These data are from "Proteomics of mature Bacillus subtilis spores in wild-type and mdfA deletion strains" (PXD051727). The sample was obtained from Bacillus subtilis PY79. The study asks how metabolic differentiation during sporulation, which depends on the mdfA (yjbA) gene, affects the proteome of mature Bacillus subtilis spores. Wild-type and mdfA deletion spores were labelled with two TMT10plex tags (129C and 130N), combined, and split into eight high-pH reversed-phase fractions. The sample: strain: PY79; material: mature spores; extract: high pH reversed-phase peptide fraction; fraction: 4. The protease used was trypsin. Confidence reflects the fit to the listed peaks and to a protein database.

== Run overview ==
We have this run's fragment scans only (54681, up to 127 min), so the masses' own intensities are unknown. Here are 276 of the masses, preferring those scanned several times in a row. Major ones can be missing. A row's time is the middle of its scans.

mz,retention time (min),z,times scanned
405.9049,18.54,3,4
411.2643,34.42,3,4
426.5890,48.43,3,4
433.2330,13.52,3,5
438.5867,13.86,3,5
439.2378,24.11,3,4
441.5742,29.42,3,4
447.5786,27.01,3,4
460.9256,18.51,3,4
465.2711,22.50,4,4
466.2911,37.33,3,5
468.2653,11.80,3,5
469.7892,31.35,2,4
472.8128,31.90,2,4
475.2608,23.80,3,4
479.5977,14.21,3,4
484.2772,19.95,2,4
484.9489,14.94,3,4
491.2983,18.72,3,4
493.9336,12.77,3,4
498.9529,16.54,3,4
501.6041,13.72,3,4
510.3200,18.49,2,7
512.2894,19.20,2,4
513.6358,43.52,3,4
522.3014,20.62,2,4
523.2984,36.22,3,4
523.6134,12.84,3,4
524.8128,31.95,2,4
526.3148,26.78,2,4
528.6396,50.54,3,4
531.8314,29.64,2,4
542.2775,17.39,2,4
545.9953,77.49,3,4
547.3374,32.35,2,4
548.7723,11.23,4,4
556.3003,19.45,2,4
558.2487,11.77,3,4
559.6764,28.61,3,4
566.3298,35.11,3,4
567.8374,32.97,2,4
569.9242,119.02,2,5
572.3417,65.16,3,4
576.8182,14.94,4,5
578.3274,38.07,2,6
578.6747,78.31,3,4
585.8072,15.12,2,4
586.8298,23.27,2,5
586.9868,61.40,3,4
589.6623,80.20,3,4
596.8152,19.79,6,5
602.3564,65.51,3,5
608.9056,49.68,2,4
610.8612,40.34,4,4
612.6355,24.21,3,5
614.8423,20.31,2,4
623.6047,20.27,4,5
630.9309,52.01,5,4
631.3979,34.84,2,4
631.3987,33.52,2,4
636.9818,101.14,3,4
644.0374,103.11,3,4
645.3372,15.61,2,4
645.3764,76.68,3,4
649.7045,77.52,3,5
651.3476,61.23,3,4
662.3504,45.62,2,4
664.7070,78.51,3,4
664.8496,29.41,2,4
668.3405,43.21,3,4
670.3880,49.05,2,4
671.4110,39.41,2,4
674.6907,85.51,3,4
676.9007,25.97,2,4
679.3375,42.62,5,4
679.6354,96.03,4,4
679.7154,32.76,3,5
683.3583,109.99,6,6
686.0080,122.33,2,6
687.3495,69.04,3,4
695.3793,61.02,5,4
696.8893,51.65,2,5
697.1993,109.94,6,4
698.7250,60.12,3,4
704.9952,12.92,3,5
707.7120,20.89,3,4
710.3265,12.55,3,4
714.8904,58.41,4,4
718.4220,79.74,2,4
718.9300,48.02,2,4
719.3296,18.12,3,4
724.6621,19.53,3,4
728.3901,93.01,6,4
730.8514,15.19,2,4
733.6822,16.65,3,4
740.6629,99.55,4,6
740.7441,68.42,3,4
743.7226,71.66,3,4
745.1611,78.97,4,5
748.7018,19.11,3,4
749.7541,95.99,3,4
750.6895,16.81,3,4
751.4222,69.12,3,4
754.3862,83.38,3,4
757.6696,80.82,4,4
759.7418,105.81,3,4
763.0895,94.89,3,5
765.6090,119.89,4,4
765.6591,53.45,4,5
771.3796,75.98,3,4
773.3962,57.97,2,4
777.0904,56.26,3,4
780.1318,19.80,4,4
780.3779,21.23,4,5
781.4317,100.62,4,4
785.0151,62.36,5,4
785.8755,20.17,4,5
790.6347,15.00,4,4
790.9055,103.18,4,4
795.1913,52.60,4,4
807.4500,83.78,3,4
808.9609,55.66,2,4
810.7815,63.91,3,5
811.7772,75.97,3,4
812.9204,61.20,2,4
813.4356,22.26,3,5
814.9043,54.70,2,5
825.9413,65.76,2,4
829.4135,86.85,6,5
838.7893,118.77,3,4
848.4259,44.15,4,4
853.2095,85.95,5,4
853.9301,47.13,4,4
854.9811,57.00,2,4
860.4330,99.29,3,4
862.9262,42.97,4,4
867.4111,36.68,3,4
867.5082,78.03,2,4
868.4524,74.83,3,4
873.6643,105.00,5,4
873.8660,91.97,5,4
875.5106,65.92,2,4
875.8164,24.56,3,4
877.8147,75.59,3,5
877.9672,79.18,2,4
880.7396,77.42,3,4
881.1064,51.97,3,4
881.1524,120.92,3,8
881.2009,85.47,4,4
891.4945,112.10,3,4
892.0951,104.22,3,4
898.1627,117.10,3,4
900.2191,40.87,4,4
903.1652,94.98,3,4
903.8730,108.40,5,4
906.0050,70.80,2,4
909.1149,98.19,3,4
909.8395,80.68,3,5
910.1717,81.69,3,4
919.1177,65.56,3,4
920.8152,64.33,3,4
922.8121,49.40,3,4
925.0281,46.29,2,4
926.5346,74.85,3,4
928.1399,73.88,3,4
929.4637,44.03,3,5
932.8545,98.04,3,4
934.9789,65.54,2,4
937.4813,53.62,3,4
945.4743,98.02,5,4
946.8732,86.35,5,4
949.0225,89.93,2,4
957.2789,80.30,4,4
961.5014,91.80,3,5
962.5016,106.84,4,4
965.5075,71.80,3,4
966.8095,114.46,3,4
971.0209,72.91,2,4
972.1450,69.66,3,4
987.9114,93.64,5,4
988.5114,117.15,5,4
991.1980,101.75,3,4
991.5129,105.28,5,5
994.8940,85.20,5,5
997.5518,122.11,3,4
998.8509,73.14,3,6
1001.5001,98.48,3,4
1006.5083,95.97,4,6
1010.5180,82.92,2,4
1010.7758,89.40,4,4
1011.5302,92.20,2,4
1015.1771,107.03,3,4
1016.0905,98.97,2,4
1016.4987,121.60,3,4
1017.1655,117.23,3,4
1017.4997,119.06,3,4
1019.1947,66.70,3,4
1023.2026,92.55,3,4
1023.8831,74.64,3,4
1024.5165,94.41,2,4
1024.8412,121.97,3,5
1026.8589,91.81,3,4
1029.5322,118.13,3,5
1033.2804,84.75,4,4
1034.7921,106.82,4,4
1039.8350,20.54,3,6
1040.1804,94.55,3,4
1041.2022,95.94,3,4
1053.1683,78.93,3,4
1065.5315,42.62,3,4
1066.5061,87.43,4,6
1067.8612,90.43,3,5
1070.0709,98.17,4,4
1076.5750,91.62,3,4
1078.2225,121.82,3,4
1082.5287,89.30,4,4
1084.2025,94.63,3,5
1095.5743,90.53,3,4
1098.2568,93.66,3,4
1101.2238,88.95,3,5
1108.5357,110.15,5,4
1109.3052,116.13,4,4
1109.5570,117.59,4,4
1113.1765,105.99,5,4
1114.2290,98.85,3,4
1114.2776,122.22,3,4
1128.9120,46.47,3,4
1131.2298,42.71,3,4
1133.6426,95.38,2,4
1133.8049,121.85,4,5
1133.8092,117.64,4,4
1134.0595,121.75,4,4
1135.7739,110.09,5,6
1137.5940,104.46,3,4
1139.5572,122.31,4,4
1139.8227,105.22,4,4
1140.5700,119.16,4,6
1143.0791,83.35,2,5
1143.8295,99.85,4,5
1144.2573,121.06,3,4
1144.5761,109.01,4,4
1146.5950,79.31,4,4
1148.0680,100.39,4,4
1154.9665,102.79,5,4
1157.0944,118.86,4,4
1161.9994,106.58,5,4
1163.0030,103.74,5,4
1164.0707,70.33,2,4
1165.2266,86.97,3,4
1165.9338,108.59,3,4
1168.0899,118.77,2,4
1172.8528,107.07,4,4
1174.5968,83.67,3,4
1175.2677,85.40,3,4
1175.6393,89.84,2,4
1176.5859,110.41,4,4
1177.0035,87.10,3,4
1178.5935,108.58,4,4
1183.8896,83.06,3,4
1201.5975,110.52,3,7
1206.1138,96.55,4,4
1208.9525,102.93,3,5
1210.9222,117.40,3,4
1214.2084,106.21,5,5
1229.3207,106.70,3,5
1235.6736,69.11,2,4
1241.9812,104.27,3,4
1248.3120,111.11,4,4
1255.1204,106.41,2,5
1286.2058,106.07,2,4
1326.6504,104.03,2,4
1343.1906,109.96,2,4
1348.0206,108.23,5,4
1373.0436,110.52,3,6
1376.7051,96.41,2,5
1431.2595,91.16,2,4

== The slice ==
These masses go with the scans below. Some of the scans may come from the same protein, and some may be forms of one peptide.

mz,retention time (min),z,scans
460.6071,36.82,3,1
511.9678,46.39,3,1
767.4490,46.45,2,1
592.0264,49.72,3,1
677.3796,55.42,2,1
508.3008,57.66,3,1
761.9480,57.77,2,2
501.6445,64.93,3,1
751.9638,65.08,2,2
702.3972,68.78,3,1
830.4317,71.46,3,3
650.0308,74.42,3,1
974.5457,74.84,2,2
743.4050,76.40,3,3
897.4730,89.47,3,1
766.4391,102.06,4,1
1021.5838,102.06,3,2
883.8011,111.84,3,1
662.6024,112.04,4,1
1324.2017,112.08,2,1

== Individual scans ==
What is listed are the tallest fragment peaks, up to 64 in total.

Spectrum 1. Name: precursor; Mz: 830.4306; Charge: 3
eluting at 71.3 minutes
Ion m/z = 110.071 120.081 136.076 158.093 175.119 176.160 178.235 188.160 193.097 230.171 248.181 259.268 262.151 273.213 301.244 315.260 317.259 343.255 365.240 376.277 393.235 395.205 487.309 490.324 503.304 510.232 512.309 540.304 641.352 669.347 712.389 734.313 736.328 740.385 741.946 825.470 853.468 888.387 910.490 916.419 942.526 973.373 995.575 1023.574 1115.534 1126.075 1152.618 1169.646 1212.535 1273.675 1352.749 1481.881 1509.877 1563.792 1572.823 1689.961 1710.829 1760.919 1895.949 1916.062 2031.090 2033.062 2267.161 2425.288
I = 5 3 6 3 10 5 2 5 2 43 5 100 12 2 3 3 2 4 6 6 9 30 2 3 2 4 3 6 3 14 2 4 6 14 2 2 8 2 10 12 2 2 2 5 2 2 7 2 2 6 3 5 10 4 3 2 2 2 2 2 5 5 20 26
First choice: (tmt)-YFEALGLEK(tmt)PM(ox)PEDGYR [confident, 99%]
Protein: Arginine--tRNA ligase (argS, P46906)
What each peak is: 175.119 = y1 | 395.205 = y3 | 510.232 = y4 | 736.328 = y6 | 393.235 = b1 | 540.304 = b2 | 669.347 = b3 | 740.385 = b4 | 853.468 = b5 | 910.490 = b6 | 1023.574 = b7 | 1152.618 = b8 | 1509.877 = b9 | 158.093 = y1-17 | 916.419 = y8-64 | 1273.675 = y9-64 | 1572.823 = y12-64 | 2033.062 = y16-64 | 1689.961 = b11-64 | 1916.062 = b13-64 | 2031.090 = b14-64 | 365.240 = a1 | 512.309 = a2 | 641.352 = a3 | 712.389 = a4 | 825.470 = a5 | 995.575 = a7 | 1481.881 = a9 | 120.081 = F immonium | 136.076 = Y immonium | 230.171 = whole tag

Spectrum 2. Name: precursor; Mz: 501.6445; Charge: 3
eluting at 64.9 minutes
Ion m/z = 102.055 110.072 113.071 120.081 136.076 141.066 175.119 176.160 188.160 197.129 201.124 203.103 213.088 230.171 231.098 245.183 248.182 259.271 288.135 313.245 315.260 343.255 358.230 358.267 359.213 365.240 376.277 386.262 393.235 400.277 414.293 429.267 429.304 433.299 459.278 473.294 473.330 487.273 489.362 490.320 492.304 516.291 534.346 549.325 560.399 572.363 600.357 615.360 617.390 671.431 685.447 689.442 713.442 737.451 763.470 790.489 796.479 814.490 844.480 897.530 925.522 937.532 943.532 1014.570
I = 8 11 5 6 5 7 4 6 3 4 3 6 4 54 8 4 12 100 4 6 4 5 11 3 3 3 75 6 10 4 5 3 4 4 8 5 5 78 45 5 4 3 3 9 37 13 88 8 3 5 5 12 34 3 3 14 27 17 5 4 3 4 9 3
First choice: (tmt)-QELITEALK(tmt) [confident, 99%]
Protein: Cytidine deaminase (cdd, P19079)
What each peak is: 376.277 = y1 | 489.362 = y2 | 245.183 = y2(2+) | 560.399 = y3 | 689.442 = y4 | 790.489 = y5 | 358.230 = b1 | 487.273 = b2 | 600.357 = b3 | 713.442 = b4 | 814.490 = b5 | 943.532 = b6 | 1014.570 = b7 | 358.267 = y1-18 | 671.431 = y4-18 | 796.479 = b5-18 | 925.522 = b6-18 | 459.278 = a2 | 572.363 = a3 | 685.447 = a4 | 203.103 = TE-28 internal | 213.088 = TE-18 internal | 231.098 = TE internal | 102.055 = E immonium | 230.171 = whole tag

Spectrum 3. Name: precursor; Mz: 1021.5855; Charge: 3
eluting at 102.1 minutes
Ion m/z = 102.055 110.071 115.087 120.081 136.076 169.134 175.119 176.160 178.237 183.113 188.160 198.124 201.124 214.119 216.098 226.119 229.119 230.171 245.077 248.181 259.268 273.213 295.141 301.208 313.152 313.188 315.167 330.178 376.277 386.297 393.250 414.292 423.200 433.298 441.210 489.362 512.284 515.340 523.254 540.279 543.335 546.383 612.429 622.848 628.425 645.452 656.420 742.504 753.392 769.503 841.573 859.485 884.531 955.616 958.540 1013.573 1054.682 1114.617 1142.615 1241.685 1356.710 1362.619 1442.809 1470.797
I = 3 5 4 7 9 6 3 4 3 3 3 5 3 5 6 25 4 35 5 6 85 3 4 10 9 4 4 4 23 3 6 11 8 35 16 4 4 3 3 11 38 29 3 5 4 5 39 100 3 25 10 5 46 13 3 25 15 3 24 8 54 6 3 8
First choice: (tmt)-AIEILDEEVDIPQSQVVNVPVIGK(tmt) [confident, 99%]
Protein: LexA repressor (lexA, P31080)
What each peak is: 376.277 = y1 | 433.298 = y2 | 546.383 = y3 | 645.452 = y4 | 742.504 = y5 | 841.573 = y6 | 955.616 = y7 | 1054.682 = y8 | 301.208 = b1 | 414.292 = b2 | 543.335 = b3 | 656.420 = b4 | 769.503 = b5 | 884.531 = b6 | 1013.573 = b7 | 1142.615 = b8 | 1241.685 = b9 | 1356.710 = b10 | 628.425 = y4-17 | 273.213 = a1 | 386.297 = a2 | 515.340 = a3 | 1114.617 = a8 | 198.124 = PQ-28 internal | 201.124 = LD-28 internal | 214.119 = VN internal | 216.098 = QS internal | 226.119 = PQ internal | 229.119 = LD internal | 245.077 = DE internal | 295.141 = PQS-18 internal | 313.152 = PQS internal | 313.188 = VVN internal | 315.167 = SQV internal | 441.210 = PQSQ internal | 540.279 = PQSQV internal | 102.055 = E immonium | 230.171 = whole tag

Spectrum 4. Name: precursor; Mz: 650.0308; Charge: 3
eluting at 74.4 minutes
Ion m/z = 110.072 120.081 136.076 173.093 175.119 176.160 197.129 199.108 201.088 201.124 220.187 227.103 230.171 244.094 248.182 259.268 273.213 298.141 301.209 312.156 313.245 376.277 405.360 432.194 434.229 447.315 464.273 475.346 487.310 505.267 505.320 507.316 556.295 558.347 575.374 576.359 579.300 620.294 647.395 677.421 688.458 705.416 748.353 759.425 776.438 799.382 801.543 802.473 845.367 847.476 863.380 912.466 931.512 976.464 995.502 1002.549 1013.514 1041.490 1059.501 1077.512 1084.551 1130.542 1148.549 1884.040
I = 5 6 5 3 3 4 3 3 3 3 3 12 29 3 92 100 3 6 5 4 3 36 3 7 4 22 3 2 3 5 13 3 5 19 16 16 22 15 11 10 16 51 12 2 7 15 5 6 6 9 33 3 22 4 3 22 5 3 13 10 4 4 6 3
First choice: (tmt)-TIGGFPEAVAEAAEK(tmt) [confident, 99%]
Protein: Arginine--tRNA ligase (argS, P46906)
What each peak is: 376.277 = y1 | 505.320 = y2 | 576.359 = y3 | 647.395 = y4 | 776.438 = y5 | 847.476 = y6 | 558.347 = b4 | 705.416 = b5 | 802.473 = b6 | 931.512 = b7 | 1002.549 = b8 | 487.310 = y2-18 | 677.421 = a5 | 298.141 = PEA internal | 120.081 = F immonium | 230.171 = whole tag
Another precursor seems to contribute: (tmt)-GM(ox)ADQDITAILQAK(tmt) [z=3] - 434.229 = b2 | 447.315 = y2 | 505.267 = b3 | 575.374 = y3 | 620.294 = b4 | 688.458 = y4 | 748.353 = b5 | 801.543 = y5 | 863.380 = b6 | 976.464 = b7 | 1077.512 = b8 | 1148.549 = b9

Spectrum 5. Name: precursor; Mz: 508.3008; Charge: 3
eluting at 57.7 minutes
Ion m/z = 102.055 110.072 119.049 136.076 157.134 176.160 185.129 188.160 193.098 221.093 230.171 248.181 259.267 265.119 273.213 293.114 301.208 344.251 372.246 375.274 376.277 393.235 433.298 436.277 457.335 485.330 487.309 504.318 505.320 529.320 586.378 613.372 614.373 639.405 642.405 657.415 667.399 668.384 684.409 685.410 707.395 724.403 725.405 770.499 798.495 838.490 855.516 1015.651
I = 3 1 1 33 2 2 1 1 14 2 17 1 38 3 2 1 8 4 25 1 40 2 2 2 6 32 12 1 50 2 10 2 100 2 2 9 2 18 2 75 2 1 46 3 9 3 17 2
First choice: (tmt)-AAIEALGYEK(tmt) [confident, 99%]
Protein: Arginine--tRNA ligase (argS, P46906)
What each peak is: 376.277 = y1 | 505.320 = y2 | 668.384 = y3 | 725.405 = y4 | 838.490 = y5 | 301.208 = b1 | 372.246 = b2 | 485.330 = b3 | 614.373 = b4 | 685.410 = b5 | 798.495 = b6 | 855.516 = b7 | 487.309 = y2-18 | 707.395 = y4-18 | 667.399 = b5-18 | 273.213 = a1 | 344.251 = a2 | 457.335 = a3 | 586.378 = a4 | 657.415 = a5 | 770.499 = a6 | 157.134 = AI-28 internal | 185.129 = AI internal | 193.098 = GY-28 internal | 221.093 = GY internal | 265.119 = YE-28 internal | 293.114 = YE internal | 102.055 = E immonium | 136.076 = Y immonium | 230.171 = whole tag

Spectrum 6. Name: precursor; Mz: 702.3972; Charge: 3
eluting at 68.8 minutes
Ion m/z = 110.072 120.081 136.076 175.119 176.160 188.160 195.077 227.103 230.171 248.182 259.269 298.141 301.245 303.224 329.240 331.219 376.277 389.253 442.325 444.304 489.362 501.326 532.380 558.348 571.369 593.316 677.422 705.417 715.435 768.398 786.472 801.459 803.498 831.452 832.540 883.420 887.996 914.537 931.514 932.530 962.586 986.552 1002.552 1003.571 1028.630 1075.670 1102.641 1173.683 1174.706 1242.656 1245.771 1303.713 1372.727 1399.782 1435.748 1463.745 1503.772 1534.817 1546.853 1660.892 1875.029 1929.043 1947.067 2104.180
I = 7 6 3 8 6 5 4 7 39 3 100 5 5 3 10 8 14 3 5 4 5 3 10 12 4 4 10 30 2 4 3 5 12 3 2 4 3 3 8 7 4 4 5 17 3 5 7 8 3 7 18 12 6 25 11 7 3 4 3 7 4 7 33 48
First choice: (tmt)-TIGGFPEAVAEAAEK(tmt)R picked at isotope +1 [confident, 99%]
Protein: Arginine--tRNA ligase (argS, P46906)
What each peak is: 175.119 = y1 | 532.380 = y2 | 803.498 = y5 | 1003.571 = y7 | 1102.641 = y8 | 1173.683 = y9 | 1399.782 = y11 | 1546.853 = y12 | 1660.892 = y14 | 331.219 = b1 | 444.304 = b2 | 501.326 = b3 | 558.348 = b4 | 705.417 = b5 | 931.514 = b7 | 1002.552 = b8 | 1372.727 = b12 | 715.435 = y4-17 | 786.472 = y5-17 | 914.537 = y6-18 | 986.552 = y7-17 | 303.224 = a1 | 677.422 = a5 | 2104.180 = p | 298.141 = PEA internal | 120.081 = F immonium | 230.171 = whole tag

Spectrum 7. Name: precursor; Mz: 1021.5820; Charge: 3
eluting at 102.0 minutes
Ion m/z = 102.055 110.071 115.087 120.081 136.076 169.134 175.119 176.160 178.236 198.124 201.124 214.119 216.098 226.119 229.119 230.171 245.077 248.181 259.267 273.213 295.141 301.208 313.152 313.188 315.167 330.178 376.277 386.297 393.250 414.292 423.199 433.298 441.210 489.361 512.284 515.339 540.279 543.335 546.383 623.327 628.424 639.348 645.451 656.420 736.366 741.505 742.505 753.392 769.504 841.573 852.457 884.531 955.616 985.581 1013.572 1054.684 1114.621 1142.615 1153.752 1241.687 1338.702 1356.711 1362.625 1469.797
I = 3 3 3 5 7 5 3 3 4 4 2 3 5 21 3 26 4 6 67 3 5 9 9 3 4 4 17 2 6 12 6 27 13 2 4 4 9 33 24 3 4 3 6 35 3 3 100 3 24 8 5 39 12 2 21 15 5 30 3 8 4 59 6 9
Same precursor as scan 3 and at about the same time. Shared peaks include that scan's y1, y2, y3, y4, y5, y6, y7 and y8.
First choice: (tmt)-AIEILDEEVDIPQSQVVNVPVIGK(tmt) [confident, 99%]
Protein: LexA repressor (lexA, P31080)
What each peak is: 376.277 = y1 | 433.298 = y2 | 546.383 = y3 | 645.451 = y4 | 742.505 = y5 | 841.573 = y6 | 955.616 = y7 | 1054.684 = y8 | 1153.752 = y9 | 301.208 = b1 | 414.292 = b2 | 543.335 = b3 | 656.420 = b4 | 769.504 = b5 | 884.531 = b6 | 1013.572 = b7 | 1142.615 = b8 | 1241.687 = b9 | 1356.711 = b10 | 1469.797 = b11 | 628.424 = y4-17 | 1338.702 = b10-18 | 273.213 = a1 | 386.297 = a2 | 515.339 = a3 | 741.505 = a5 | 985.581 = a7 | 1114.621 = a8 | 198.124 = PQ-28 internal | 201.124 = LD-28 internal | 214.119 = VN internal | 216.098 = QS internal | 226.119 = PQ internal | 229.119 = LD internal | 245.077 = DE internal | 295.141 = PQS-18 internal | 313.152 = PQS internal | 313.188 = VVN internal | 315.167 = SQV internal | 441.210 = PQSQ internal | 540.279 = PQSQV internal | 639.348 = PQSQVV internal | 102.055 = E immonium | 230.171 = whole tag

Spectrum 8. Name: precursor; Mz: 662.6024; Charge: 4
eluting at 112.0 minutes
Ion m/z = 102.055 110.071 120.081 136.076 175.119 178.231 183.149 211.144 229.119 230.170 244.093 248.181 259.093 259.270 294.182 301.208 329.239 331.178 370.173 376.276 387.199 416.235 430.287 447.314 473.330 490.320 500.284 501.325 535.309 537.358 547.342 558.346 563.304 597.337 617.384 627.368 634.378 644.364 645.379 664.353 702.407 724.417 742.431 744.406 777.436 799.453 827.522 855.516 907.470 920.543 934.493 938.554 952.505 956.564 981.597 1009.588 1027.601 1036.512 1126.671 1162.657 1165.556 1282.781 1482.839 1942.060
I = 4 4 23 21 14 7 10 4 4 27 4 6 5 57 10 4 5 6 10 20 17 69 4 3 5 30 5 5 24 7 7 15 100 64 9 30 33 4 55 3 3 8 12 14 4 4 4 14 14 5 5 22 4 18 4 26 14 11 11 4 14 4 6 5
First choice: (tmt)-VTAGSPITAVENIEEYFPLPDR [confident, 99%]
Protein: LexA repressor (lexA, P31080)
What each peak is: 175.119 = y1 | 387.199 = y3 | 500.284 = y4 | 597.337 = y5 | 744.406 = y6 | 907.470 = y7 | 1036.512 = y8 | 1165.556 = y9 | 329.239 = b1 | 430.287 = b2 | 501.325 = b3 | 558.346 = b4 | 645.379 = b5 | 742.431 = b6 | 855.516 = b7 | 956.564 = b8 | 1027.601 = b9 | 1126.671 = b10 | 1482.839 = b13 | 370.173 = y3-17 | 627.368 = b5-18 | 724.417 = b6-18 | 938.554 = b8-18 | 1009.588 = b9-18 | 473.330 = a3 | 617.384 = a5 | 827.522 = a7 | 183.149 = PI-28 internal | 211.144 = PI internal | 229.119 = VE internal | 244.093 = EN internal | 259.093 = EE internal | 102.055 = E immonium | 120.081 = F immonium | 136.076 = Y immonium | 230.170 = whole tag

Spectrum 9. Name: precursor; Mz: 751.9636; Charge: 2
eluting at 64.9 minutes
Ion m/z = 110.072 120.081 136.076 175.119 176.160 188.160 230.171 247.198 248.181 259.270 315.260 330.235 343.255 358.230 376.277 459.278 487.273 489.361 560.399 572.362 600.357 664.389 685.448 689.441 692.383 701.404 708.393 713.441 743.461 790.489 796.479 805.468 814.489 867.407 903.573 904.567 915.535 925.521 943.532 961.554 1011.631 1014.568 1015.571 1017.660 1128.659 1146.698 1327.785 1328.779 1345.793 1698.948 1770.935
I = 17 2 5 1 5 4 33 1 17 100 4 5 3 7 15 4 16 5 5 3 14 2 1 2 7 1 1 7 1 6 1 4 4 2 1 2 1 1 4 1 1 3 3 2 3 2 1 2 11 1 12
The same neutral mass as scan 2, at another charge and at about the same time. Recurring here: scan 2's b5, b6, b7, y1, y2, y3, y4 and y5.
First choice: (tmt)-QELITEALK(tmt) [confident, 99%]
Protein: Cytidine deaminase (cdd, P19079)
What each peak is: 376.277 = y1 | 489.361 = y2 | 560.399 = y3 | 689.441 = y4 | 790.489 = y5 | 903.573 = y6 | 358.230 = b1 | 487.273 = b2 | 600.357 = b3 | 713.441 = b4 | 814.489 = b5 | 943.532 = b6 | 1014.568 = b7 | 796.479 = b5-18 | 925.521 = b6-18 | 330.235 = a1 | 459.278 = a2 | 572.362 = a3 | 685.448 = a4 | 915.535 = a6 | 230.171 = whole tag | 1015.571 = b7 M+1

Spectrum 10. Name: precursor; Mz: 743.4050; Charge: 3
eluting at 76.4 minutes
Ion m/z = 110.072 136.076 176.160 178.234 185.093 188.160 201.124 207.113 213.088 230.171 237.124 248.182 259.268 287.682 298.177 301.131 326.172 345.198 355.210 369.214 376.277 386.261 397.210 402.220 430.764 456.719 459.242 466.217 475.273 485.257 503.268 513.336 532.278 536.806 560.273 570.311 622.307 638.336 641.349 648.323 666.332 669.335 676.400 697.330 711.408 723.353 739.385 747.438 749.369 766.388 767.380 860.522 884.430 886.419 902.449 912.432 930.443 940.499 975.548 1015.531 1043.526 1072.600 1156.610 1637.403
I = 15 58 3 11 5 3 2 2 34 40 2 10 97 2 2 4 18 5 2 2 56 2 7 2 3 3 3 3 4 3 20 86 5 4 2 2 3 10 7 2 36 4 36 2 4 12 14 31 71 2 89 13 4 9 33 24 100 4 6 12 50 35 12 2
First choice: (tmt)-DGTYTYLLPDIAYHK(tmt) [confident, 99%]
Protein: Arginine--tRNA ligase (argS, P46906)
What each peak is: 376.277 = y1 | 513.336 = y2 | 676.400 = y3 | 747.438 = y4 | 860.522 = y5 | 430.764 = y5(2+) | 975.548 = y6 | 1072.600 = y7 | 536.806 = y7(2+) | 345.198 = b1 | 402.220 = b2 | 503.268 = b3 | 666.332 = b4 | 767.380 = b5 | 930.443 = b6 | 1043.526 = b7 | 1156.610 = b8 | 485.257 = b3-18 | 648.323 = b4-18 | 749.369 = b5-18 | 912.432 = b6-18 | 475.273 = a3 | 638.336 = a4 | 739.385 = a5 | 902.449 = a6 | 1015.531 = a7 | 185.093 = PD-28 internal | 213.088 = PD internal | 301.131 = YH internal | 326.172 = LPD internal | 397.210 = PDIA internal | 560.273 = PDIAY internal | 697.330 = PDIAYH internal | 110.072 = H immonium | 136.076 = Y immonium | 230.171 = whole tag

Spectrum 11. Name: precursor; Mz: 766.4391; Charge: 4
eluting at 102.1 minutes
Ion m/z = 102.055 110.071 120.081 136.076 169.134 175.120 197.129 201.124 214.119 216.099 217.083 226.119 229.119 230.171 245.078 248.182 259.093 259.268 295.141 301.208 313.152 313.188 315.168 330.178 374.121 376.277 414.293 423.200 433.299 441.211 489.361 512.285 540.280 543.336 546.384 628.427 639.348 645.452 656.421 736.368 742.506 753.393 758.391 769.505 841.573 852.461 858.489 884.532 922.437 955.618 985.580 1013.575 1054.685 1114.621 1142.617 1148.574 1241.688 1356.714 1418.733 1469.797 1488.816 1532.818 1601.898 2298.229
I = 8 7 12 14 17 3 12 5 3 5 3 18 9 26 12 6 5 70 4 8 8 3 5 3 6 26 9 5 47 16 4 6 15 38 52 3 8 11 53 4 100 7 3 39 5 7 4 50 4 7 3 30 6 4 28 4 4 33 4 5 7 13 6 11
The same neutral mass as scan 7, at another charge and at about the same time. Shared peaks include scan 7's y1, y2, y3, y4, y5, y6, y7 and y8.
First choice: (tmt)-AIEILDEEVDIPQSQVVNVPVIGK(tmt) [confident, 99%]
Protein: LexA repressor (lexA, P31080)
What each peak is: 376.277 = y1 | 433.299 = y2 | 546.384 = y3 | 645.452 = y4 | 742.506 = y5 | 841.573 = y6 | 955.618 = y7 | 1054.685 = y8 | 301.208 = b1 | 414.293 = b2 | 543.336 = b3 | 656.421 = b4 | 769.505 = b5 | 884.532 = b6 | 1013.575 = b7 | 1142.617 = b8 | 1241.688 = b9 | 1356.714 = b10 | 1469.797 = b11 | 628.427 = y4-17 | 985.580 = a7 | 1114.621 = a8 | 169.134 = VP-28 internal | 197.129 = VP internal | 201.124 = LD-28 internal | 214.119 = VN internal | 216.099 = QS internal | 217.083 = DE-28 internal | 226.119 = PQ internal | 229.119 = LD internal | 245.078 = DE internal | 259.093 = EE internal | 295.141 = PQS-18 internal | 313.152 = PQS internal | 313.188 = VVN internal | 315.168 = SQV internal | 374.121 = DEE internal | 441.211 = PQSQ internal | 540.280 = PQSQV internal | 639.348 = PQSQVV internal | 102.055 = E immonium | 230.171 = whole tag

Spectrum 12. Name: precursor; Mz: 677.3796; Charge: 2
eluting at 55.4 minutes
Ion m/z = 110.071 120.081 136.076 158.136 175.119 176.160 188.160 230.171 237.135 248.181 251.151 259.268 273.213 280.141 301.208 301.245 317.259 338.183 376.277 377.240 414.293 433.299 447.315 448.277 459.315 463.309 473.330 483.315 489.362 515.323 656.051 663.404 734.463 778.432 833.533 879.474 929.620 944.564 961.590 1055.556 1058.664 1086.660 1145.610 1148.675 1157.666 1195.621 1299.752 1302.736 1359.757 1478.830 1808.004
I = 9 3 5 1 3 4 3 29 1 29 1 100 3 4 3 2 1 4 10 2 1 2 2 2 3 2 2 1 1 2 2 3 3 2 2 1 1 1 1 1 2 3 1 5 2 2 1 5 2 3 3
First choice: none found

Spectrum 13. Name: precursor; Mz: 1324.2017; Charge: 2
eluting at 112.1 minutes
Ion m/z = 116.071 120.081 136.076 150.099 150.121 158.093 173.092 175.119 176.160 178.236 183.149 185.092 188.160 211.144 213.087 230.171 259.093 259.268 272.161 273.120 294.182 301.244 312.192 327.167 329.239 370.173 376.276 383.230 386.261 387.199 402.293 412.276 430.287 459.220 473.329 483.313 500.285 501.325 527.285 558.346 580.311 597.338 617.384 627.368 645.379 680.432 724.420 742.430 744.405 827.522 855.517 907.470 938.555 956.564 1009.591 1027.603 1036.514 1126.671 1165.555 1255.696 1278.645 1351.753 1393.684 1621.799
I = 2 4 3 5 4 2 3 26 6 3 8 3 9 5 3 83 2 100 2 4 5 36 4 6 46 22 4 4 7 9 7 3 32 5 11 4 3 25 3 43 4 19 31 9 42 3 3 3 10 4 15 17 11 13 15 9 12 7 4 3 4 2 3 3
The same neutral mass as scan 8, at another charge and at about the same time. The peaks in common include that scan's y1, y3, y4, y5, y6, y7, y8 and y9.
First choice: (tmt)-VTAGSPITAVENIEEYFPLPDR [probable, 90%]
Protein: LexA repressor (lexA, P31080)
What each peak is: 175.119 = y1 | 387.199 = y3 | 500.285 = y4 | 597.338 = y5 | 744.405 = y6 | 907.470 = y7 | 1036.514 = y8 | 1165.555 = y9 | 1278.645 = y10 | 329.239 = b1 | 430.287 = b2 | 501.325 = b3 | 558.346 = b4 | 645.379 = b5 | 742.430 = b6 | 855.517 = b7 | 956.564 = b8 | 1027.603 = b9 | 1126.671 = b10 | 158.093 = y1-17 | 273.120 = y2-17 | 370.173 = y3-17 | 580.311 = y5-17 | 412.276 = b2-18 | 483.313 = b3-18 | 627.368 = b5-18 | 724.420 = b6-18 | 938.555 = b8-18 | 1009.591 = b9-18 | 1351.753 = b12-18 | 301.244 = a1 | 402.293 = a2 | 473.329 = a3 | 617.384 = a5 | 827.522 = a7 | 173.092 = TA internal | 183.149 = PI-28 internal | 185.092 = SP internal | 211.144 = PI internal | 213.087 = PD internal | 259.093 = EE internal | 272.161 = TAV internal | 294.182 = PIT-18 internal | 312.192 = PIT internal | 383.230 = PITA internal | 120.081 = F immonium | 136.076 = Y immonium | 230.171 = whole tag

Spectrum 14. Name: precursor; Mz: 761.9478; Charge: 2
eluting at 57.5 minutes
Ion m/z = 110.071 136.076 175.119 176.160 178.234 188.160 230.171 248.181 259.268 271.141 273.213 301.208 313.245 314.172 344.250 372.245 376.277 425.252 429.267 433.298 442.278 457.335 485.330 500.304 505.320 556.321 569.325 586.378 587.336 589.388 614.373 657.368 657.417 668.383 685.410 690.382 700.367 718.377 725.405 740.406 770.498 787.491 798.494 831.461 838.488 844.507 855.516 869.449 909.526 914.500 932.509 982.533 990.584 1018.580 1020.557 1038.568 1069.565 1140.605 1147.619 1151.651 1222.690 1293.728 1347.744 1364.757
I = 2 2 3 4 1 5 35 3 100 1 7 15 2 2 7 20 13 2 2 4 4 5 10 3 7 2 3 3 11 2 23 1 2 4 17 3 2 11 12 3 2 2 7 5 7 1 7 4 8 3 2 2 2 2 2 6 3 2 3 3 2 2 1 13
Same neutral mass as scan 5, in a different charge state and at about the same time. The peaks in common include that scan's b5, b6, b7, y1, y2, y3, y4 and y5.
First choice: (tmt)-AAIEALGYEK(tmt) [confident, 99%]
Protein: Arginine--tRNA ligase (argS, P46906)
What each peak is: 376.277 = y1 | 505.320 = y2 | 668.383 = y3 | 725.405 = y4 | 838.488 = y5 | 909.526 = y6 | 1038.568 = y7 | 1151.651 = y8 | 1222.690 = y9 | 301.208 = b1 | 372.245 = b2 | 485.330 = b3 | 614.373 = b4 | 685.410 = b5 | 798.494 = b6 | 855.516 = b7 | 1018.580 = b8 | 1147.619 = b9 | 1020.557 = y7-18 | 273.213 = a1 | 344.250 = a2 | 457.335 = a3 | 586.378 = a4 | 657.417 = a5 | 770.498 = a6 | 990.584 = a8 | 314.172 = AIE internal | 136.076 = Y immonium | 230.171 = whole tag

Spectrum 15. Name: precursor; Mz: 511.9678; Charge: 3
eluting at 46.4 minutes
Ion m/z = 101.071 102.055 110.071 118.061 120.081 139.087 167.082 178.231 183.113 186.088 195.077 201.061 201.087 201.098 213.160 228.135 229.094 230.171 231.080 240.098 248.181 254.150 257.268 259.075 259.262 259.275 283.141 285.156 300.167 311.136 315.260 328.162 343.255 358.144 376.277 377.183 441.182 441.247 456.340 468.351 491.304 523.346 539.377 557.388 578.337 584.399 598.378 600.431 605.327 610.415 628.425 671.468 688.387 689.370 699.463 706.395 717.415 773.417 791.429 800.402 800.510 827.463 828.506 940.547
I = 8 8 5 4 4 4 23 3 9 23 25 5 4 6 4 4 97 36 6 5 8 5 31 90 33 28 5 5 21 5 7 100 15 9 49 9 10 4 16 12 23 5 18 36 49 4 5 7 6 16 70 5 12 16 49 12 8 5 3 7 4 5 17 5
First choice: (tmt)-ILTAAEQSDK(tmt) [confident, 99%]
Protein: Uncharacterized protein YuzC (yuzC, O32089)
What each peak is: 376.277 = y1 | 491.304 = y2 | 578.337 = y3 | 706.395 = y4 | 343.255 = b1 | 456.340 = b2 | 557.388 = b3 | 628.425 = b4 | 699.463 = b5 | 828.506 = b6 | 688.387 = y4-18 | 689.370 = y4-17 | 539.377 = b3-18 | 610.415 = b4-18 | 315.260 = a1 | 600.431 = a4 | 671.468 = a5 | 800.510 = a6 | 101.071 = Q immonium | 102.055 = E immonium | 230.171 = whole tag

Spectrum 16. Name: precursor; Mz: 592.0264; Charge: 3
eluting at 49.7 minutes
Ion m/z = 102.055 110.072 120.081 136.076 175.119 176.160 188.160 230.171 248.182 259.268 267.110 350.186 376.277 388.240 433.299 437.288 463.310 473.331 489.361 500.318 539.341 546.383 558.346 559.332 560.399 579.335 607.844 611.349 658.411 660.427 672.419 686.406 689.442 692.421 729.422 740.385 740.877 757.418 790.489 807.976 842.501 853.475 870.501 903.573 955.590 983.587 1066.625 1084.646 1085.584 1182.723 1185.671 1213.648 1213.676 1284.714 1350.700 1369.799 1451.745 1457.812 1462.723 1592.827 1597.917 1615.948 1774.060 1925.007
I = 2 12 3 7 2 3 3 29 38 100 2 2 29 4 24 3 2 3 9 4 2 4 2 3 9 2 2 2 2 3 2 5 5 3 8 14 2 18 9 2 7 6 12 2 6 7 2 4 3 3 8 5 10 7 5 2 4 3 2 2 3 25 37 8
First choice: (tmt)-NRQELITEALK(tmt) picked at isotope +1 [confident, 99%]
Protein: Cytidine deaminase (cdd, P19079)
What each peak is: 376.277 = y1 | 489.361 = y2 | 560.399 = y3 | 689.442 = y4 | 790.489 = y5 | 903.573 = y6 | 500.318 = b2 | 757.418 = b4 | 870.501 = b5 | 983.587 = b6 | 1213.676 = b8 | 1284.714 = b9 | 672.419 = y4-17 | 611.349 = b3-17 | 740.385 = b4-17 | 853.475 = b5-17 | 1066.625 = b7-18 | 729.422 = a4 | 955.590 = a6 | 102.055 = E immonium | 230.171 = whole tag

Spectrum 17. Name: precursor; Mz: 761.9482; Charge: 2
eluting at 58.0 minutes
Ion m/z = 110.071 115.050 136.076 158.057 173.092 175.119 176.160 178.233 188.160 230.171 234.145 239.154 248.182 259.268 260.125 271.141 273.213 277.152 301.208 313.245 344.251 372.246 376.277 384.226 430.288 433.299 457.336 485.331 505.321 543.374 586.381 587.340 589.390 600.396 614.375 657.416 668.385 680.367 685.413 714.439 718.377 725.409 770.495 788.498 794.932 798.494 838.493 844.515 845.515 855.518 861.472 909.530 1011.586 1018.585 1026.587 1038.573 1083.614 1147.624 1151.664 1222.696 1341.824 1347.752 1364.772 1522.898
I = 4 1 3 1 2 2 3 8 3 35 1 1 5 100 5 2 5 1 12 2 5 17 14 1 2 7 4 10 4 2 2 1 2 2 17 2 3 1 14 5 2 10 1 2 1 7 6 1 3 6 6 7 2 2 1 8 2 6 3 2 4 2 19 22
The same precursor as scan 14. The peaks in common include scan 14's y2, y3, y4, y5, y6, y7, y8 and y9.
First choice: (tmt)-AAIEALGYEK(tmt) [confident, 99%]
Protein: Arginine--tRNA ligase (argS, P46906)
What each peak is: 376.277 = y1 | 505.321 = y2 | 668.385 = y3 | 725.409 = y4 | 838.493 = y5 | 909.530 = y6 | 1038.573 = y7 | 1151.664 = y8 | 1222.696 = y9 | 301.208 = b1 | 372.246 = b2 | 485.331 = b3 | 614.375 = b4 | 685.413 = b5 | 798.494 = b6 | 855.518 = b7 | 1018.585 = b8 | 1147.624 = b9 | 273.213 = a1 | 344.251 = a2 | 457.336 = a3 | 586.381 = a4 | 657.416 = a5 | 1522.898 = p | 136.076 = Y immonium | 230.171 = whole tag

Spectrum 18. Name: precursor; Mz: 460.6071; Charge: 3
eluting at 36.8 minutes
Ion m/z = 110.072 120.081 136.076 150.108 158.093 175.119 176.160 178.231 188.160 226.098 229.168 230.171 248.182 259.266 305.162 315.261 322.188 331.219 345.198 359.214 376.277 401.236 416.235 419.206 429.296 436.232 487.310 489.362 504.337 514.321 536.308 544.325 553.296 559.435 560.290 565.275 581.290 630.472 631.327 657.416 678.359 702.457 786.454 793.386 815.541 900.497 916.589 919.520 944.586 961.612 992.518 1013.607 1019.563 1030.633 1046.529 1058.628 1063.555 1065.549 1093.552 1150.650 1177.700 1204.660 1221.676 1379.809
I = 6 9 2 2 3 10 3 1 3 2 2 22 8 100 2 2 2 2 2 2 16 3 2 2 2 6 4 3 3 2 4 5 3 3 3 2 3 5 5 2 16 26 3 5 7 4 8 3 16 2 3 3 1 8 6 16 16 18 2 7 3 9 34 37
First choice: (tmt)-K(tmt)DLENFR [confident, 99%]
Protein: Arginine--tRNA ligase (argS, P46906)
What each peak is: 175.119 = y1 | 322.188 = y2 | 436.232 = y3 | 565.275 = y4 | 678.359 = y5 | 793.386 = y6 | 702.457 = b2 | 815.541 = b3 | 944.586 = b4 | 1058.628 = b5 | 158.093 = y1-17 | 305.162 = y2-17 | 419.206 = y3-17 | 559.435 = a1 | 916.589 = a4 | 1030.633 = a5 | 1379.809 = p | 120.081 = F immonium | 230.171 = whole tag

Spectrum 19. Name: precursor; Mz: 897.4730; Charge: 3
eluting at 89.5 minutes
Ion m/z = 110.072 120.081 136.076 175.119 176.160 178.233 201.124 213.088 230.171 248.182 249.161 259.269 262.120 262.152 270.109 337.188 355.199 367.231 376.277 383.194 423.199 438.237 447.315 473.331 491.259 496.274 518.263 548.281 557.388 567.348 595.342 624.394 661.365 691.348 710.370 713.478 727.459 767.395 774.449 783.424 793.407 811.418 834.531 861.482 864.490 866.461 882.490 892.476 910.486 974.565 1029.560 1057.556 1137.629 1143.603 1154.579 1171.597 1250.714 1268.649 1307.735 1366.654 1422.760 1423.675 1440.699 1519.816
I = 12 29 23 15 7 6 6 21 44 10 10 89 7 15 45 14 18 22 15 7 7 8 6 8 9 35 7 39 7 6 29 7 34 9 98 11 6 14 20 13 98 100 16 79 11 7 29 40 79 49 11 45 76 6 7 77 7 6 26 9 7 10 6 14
First choice: (tmt)-HEVDTVFNPDGIYISLIGTQSR [confident, 99%]
Protein: Uncharacterized protein YuzC (yuzC, O32089)
What each peak is: 175.119 = y1 | 262.152 = y2 | 491.259 = y4 | 548.281 = y5 | 661.365 = y6 | 774.449 = y7 | 861.482 = y8 | 974.565 = y9 | 1137.629 = y10 | 1250.714 = y11 | 1307.735 = y12 | 1422.760 = y13 | 1519.816 = y14 | 367.231 = b1 | 496.274 = b2 | 595.342 = b3 | 710.370 = b4 | 811.418 = b5 | 910.486 = b6 | 1057.556 = b7 | 1171.597 = b8 | 1268.649 = b9 | 1440.699 = b11 | 793.407 = b5-18 | 892.476 = b6-18 | 1154.579 = b8-17 | 1366.654 = b10-17 | 1423.675 = b11-17 | 567.348 = a3 | 783.424 = a5 | 882.490 = a6 | 1029.560 = a7 | 1143.603 = a8 | 201.124 = TV internal | 213.088 = PD internal | 262.120 = FN internal | 270.109 = PDG internal | 383.194 = PDGI internal | 110.072 = H immonium | 120.081 = F immonium | 136.076 = Y immonium | 230.171 = whole tag

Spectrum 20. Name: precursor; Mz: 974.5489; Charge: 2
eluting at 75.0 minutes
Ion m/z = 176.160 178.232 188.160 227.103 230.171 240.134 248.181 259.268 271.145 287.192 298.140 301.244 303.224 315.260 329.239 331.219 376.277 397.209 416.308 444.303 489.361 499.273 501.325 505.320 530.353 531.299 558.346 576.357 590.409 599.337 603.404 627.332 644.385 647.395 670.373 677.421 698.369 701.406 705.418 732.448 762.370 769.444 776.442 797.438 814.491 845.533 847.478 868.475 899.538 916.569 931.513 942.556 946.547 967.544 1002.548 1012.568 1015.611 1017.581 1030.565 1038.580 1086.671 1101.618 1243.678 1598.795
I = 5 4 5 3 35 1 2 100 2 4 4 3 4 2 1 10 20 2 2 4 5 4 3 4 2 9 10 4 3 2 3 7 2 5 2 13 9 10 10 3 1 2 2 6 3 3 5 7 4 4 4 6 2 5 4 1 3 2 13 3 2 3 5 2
Same neutral mass as scan 4, at another charge. Shared peaks include that scan's b7, b8, y1, y2, y3, y4, y5 and y6.
First choice: (tmt)-TIGGFPEAVAEAAEK(tmt) [probable, 90%]
Protein: Arginine--tRNA ligase (argS, P46906)
What each peak is: 376.277 = y1 | 505.320 = y2 | 576.357 = y3 | 647.395 = y4 | 776.442 = y5 | 847.478 = y6 | 946.547 = y7 | 1017.581 = y8 | 1243.678 = y10 | 331.219 = b1 | 444.303 = b2 | 501.325 = b3 | 558.346 = b4 | 705.418 = b5 | 931.513 = b7 | 1002.548 = b8 | 1101.618 = b9 | 303.224 = a1 | 416.308 = a2 | 530.353 = a4 | 677.421 = a5 | 298.140 = PEA internal | 397.209 = PEAV internal | 230.171 = whole tag
Another precursor seems to contribute: (tmt)-GM(ox)EQAVAVAIENLK(tmt) [z=2] - 489.361 = y2 | 603.404 = y3 | 732.448 = y4 | 762.370 = b5 | 845.533 = y5 | 916.569 = y6 | 1086.671 = y8

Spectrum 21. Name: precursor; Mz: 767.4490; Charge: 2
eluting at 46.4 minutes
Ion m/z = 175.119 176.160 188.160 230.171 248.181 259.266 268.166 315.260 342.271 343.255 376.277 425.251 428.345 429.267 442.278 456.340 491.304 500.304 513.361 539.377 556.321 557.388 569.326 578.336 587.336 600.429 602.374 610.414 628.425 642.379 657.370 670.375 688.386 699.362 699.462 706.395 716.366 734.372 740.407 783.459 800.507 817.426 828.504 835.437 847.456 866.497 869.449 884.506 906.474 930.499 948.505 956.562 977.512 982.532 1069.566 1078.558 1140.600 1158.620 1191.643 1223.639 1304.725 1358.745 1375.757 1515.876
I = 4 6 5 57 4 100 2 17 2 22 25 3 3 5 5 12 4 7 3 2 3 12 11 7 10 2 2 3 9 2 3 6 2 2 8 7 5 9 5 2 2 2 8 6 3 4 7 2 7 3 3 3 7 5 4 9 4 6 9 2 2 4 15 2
The same neutral mass as scan 15, in a different charge state and at about the same time. The peaks in common include scan 15's b3, b4, b5, b6, y1, y2, y3 and y4.
First choice: (tmt)-ILTAAEQSDK(tmt) [confident, 99%]
Protein: Uncharacterized protein YuzC (yuzC, O32089)
What each peak is: 376.277 = y1 | 491.304 = y2 | 578.336 = y3 | 706.395 = y4 | 835.437 = y5 | 906.474 = y6 | 977.512 = y7 | 1078.558 = y8 | 1191.643 = y9 | 343.255 = b1 | 456.340 = b2 | 557.388 = b3 | 628.425 = b4 | 699.462 = b5 | 828.504 = b6 | 956.562 = b7 | 1158.620 = b9 | 688.386 = y4-18 | 817.426 = y5-18 | 539.377 = b3-18 | 610.414 = b4-18 | 315.260 = a1 | 428.345 = a2 | 600.429 = a4 | 800.507 = a6 | 230.171 = whole tag

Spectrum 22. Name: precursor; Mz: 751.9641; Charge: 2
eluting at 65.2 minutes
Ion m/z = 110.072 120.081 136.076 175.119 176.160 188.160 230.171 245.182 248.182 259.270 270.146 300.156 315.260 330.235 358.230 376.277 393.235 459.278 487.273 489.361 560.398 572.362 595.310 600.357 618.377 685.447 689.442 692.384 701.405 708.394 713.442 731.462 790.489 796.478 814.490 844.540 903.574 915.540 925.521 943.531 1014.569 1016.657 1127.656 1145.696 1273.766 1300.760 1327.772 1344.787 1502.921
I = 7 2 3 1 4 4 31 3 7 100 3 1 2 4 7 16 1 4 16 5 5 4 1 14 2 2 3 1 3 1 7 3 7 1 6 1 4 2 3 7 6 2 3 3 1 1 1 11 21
The same precursor as scan 9 and at about the same time. Shared peaks include scan 9's b6, b7, y1, y2, y3, y4, y5 and y6.
First choice: (tmt)-QELITEALK(tmt) [confident, 99%]
Protein: Cytidine deaminase (cdd, P19079)
What each peak is: 376.277 = y1 | 489.361 = y2 | 560.398 = y3 | 689.442 = y4 | 790.489 = y5 | 903.574 = y6 | 1016.657 = y7 | 1145.696 = y8 | 358.230 = b1 | 487.273 = b2 | 600.357 = b3 | 713.442 = b4 | 814.490 = b5 | 943.531 = b6 | 1014.569 = b7 | 1127.656 = b8 | 796.478 = b5-18 | 925.521 = b6-18 | 330.235 = a1 | 459.278 = a2 | 572.362 = a3 | 685.447 = a4 | 915.540 = a6 | 1502.921 = p | 230.171 = whole tag

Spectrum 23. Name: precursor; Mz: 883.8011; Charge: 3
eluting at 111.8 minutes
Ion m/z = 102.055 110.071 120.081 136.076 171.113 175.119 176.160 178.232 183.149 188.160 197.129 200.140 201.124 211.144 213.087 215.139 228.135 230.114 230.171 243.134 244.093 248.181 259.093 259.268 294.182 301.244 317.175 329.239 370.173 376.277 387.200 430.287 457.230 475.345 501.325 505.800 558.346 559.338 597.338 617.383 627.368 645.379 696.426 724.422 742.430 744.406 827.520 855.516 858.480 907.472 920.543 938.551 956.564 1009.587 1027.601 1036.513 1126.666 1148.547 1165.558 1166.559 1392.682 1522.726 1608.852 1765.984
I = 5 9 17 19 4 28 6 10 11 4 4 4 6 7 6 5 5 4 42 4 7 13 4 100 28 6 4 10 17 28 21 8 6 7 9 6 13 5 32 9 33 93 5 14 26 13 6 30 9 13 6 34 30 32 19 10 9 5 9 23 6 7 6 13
First choice: (tmt)-VTAGSPITAVENIEEYFPLPDR picked at isotope +2 [confident, 99%]
Protein: LexA repressor (lexA, P31080)
What each peak is: 175.119 = y1 | 387.200 = y3 | 597.338 = y5 | 744.406 = y6 | 907.472 = y7 | 1036.513 = y8 | 1165.558 = y9 | 1392.682 = y11 | 329.239 = b1 | 430.287 = b2 | 501.325 = b3 | 558.346 = b4 | 645.379 = b5 | 742.430 = b6 | 855.516 = b7 | 956.564 = b8 | 1027.601 = b9 | 1126.666 = b10 | 370.173 = y3-17 | 627.368 = b5-18 | 724.422 = b6-18 | 938.551 = b8-18 | 1009.587 = b9-18 | 301.244 = a1 | 617.383 = a5 | 827.520 = a7 | 171.113 = AV internal | 183.149 = PI-28 internal | 197.129 = IT-18 internal | 200.140 = NI-28 internal | 211.144 = PI internal | 213.087 = PD internal | 215.139 = IT internal | 228.135 = NI internal | 230.114 = TAG internal | 243.134 = IE internal | 244.093 = EN internal | 259.093 = EE internal | 102.055 = E immonium | 120.081 = F immonium | 136.076 = Y immonium | 230.171 = whole tag | 1166.559 = y9 M+1

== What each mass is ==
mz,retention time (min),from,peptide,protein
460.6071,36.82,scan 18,(tmt)-K(tmt)DLENFR,argS
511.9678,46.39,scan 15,(tmt)-ILTAAEQSDK(tmt),yuzC
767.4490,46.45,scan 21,(tmt)-ILTAAEQSDK(tmt),yuzC
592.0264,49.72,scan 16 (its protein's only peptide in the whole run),(tmt)-NRQELITEALK(tmt) picked at isotope +1,cdd (rests on one peptide)
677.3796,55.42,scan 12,unassigned,-
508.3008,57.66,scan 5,(tmt)-AAIEALGYEK(tmt),argS
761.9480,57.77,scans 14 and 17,(tmt)-AAIEALGYEK(tmt),argS
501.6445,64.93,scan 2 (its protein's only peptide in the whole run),(tmt)-QELITEALK(tmt),cdd (rests on one peptide)
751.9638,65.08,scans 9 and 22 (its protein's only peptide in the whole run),(tmt)-QELITEALK(tmt),cdd (rests on one peptide)
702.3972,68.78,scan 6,(tmt)-TIGGFPEAVAEAAEK(tmt)R picked at isotope +1,argS
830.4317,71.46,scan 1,(tmt)-YFEALGLEK(tmt)PM(ox)PEDGYR,argS
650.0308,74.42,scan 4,(tmt)-TIGGFPEAVAEAAEK(tmt),argS
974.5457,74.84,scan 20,(tmt)-TIGGFPEAVAEAAEK(tmt),argS
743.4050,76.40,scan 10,(tmt)-DGTYTYLLPDIAYHK(tmt),argS
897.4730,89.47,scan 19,(tmt)-HEVDTVFNPDGIYISLIGTQSR,yuzC
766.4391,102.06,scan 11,(tmt)-AIEILDEEVDIPQSQVVNVPVIGK(tmt),lexA
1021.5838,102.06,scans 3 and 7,(tmt)-AIEILDEEVDIPQSQVVNVPVIGK(tmt),lexA
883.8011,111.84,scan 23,(tmt)-VTAGSPITAVENIEEYFPLPDR picked at isotope +2,lexA
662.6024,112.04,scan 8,(tmt)-VTAGSPITAVENIEEYFPLPDR,lexA
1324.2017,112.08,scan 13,(tmt)-VTAGSPITAVENIEEYFPLPDR,lexA

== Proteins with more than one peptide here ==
- Scans 1, 4, 5, 6, 10, 14, 17, 18 and 20: 6 peptides of Arginine--tRNA ligase (argS, P46906). These scans cover residues 187-203, 248-254, 311-325, 352-361 and 478-493 of its 556 residues.
- Scans 2, 9, 16 and 22: 2 peptides of Cytidine deaminase (cdd, P19079). These scans cover residues 2-12 of its 136 residues.
- Scans 3, 7, 8, 11, 13 and 23: 2 peptides of LexA repressor (lexA, P31080). These scans cover residues 65-110 of its 205 residues.
- Scans 15, 19 and 21: 2 peptides of Uncharacterized protein YuzC (yuzC, O32089). These scans cover residues 59-68 and 82-103 of its 122 residues.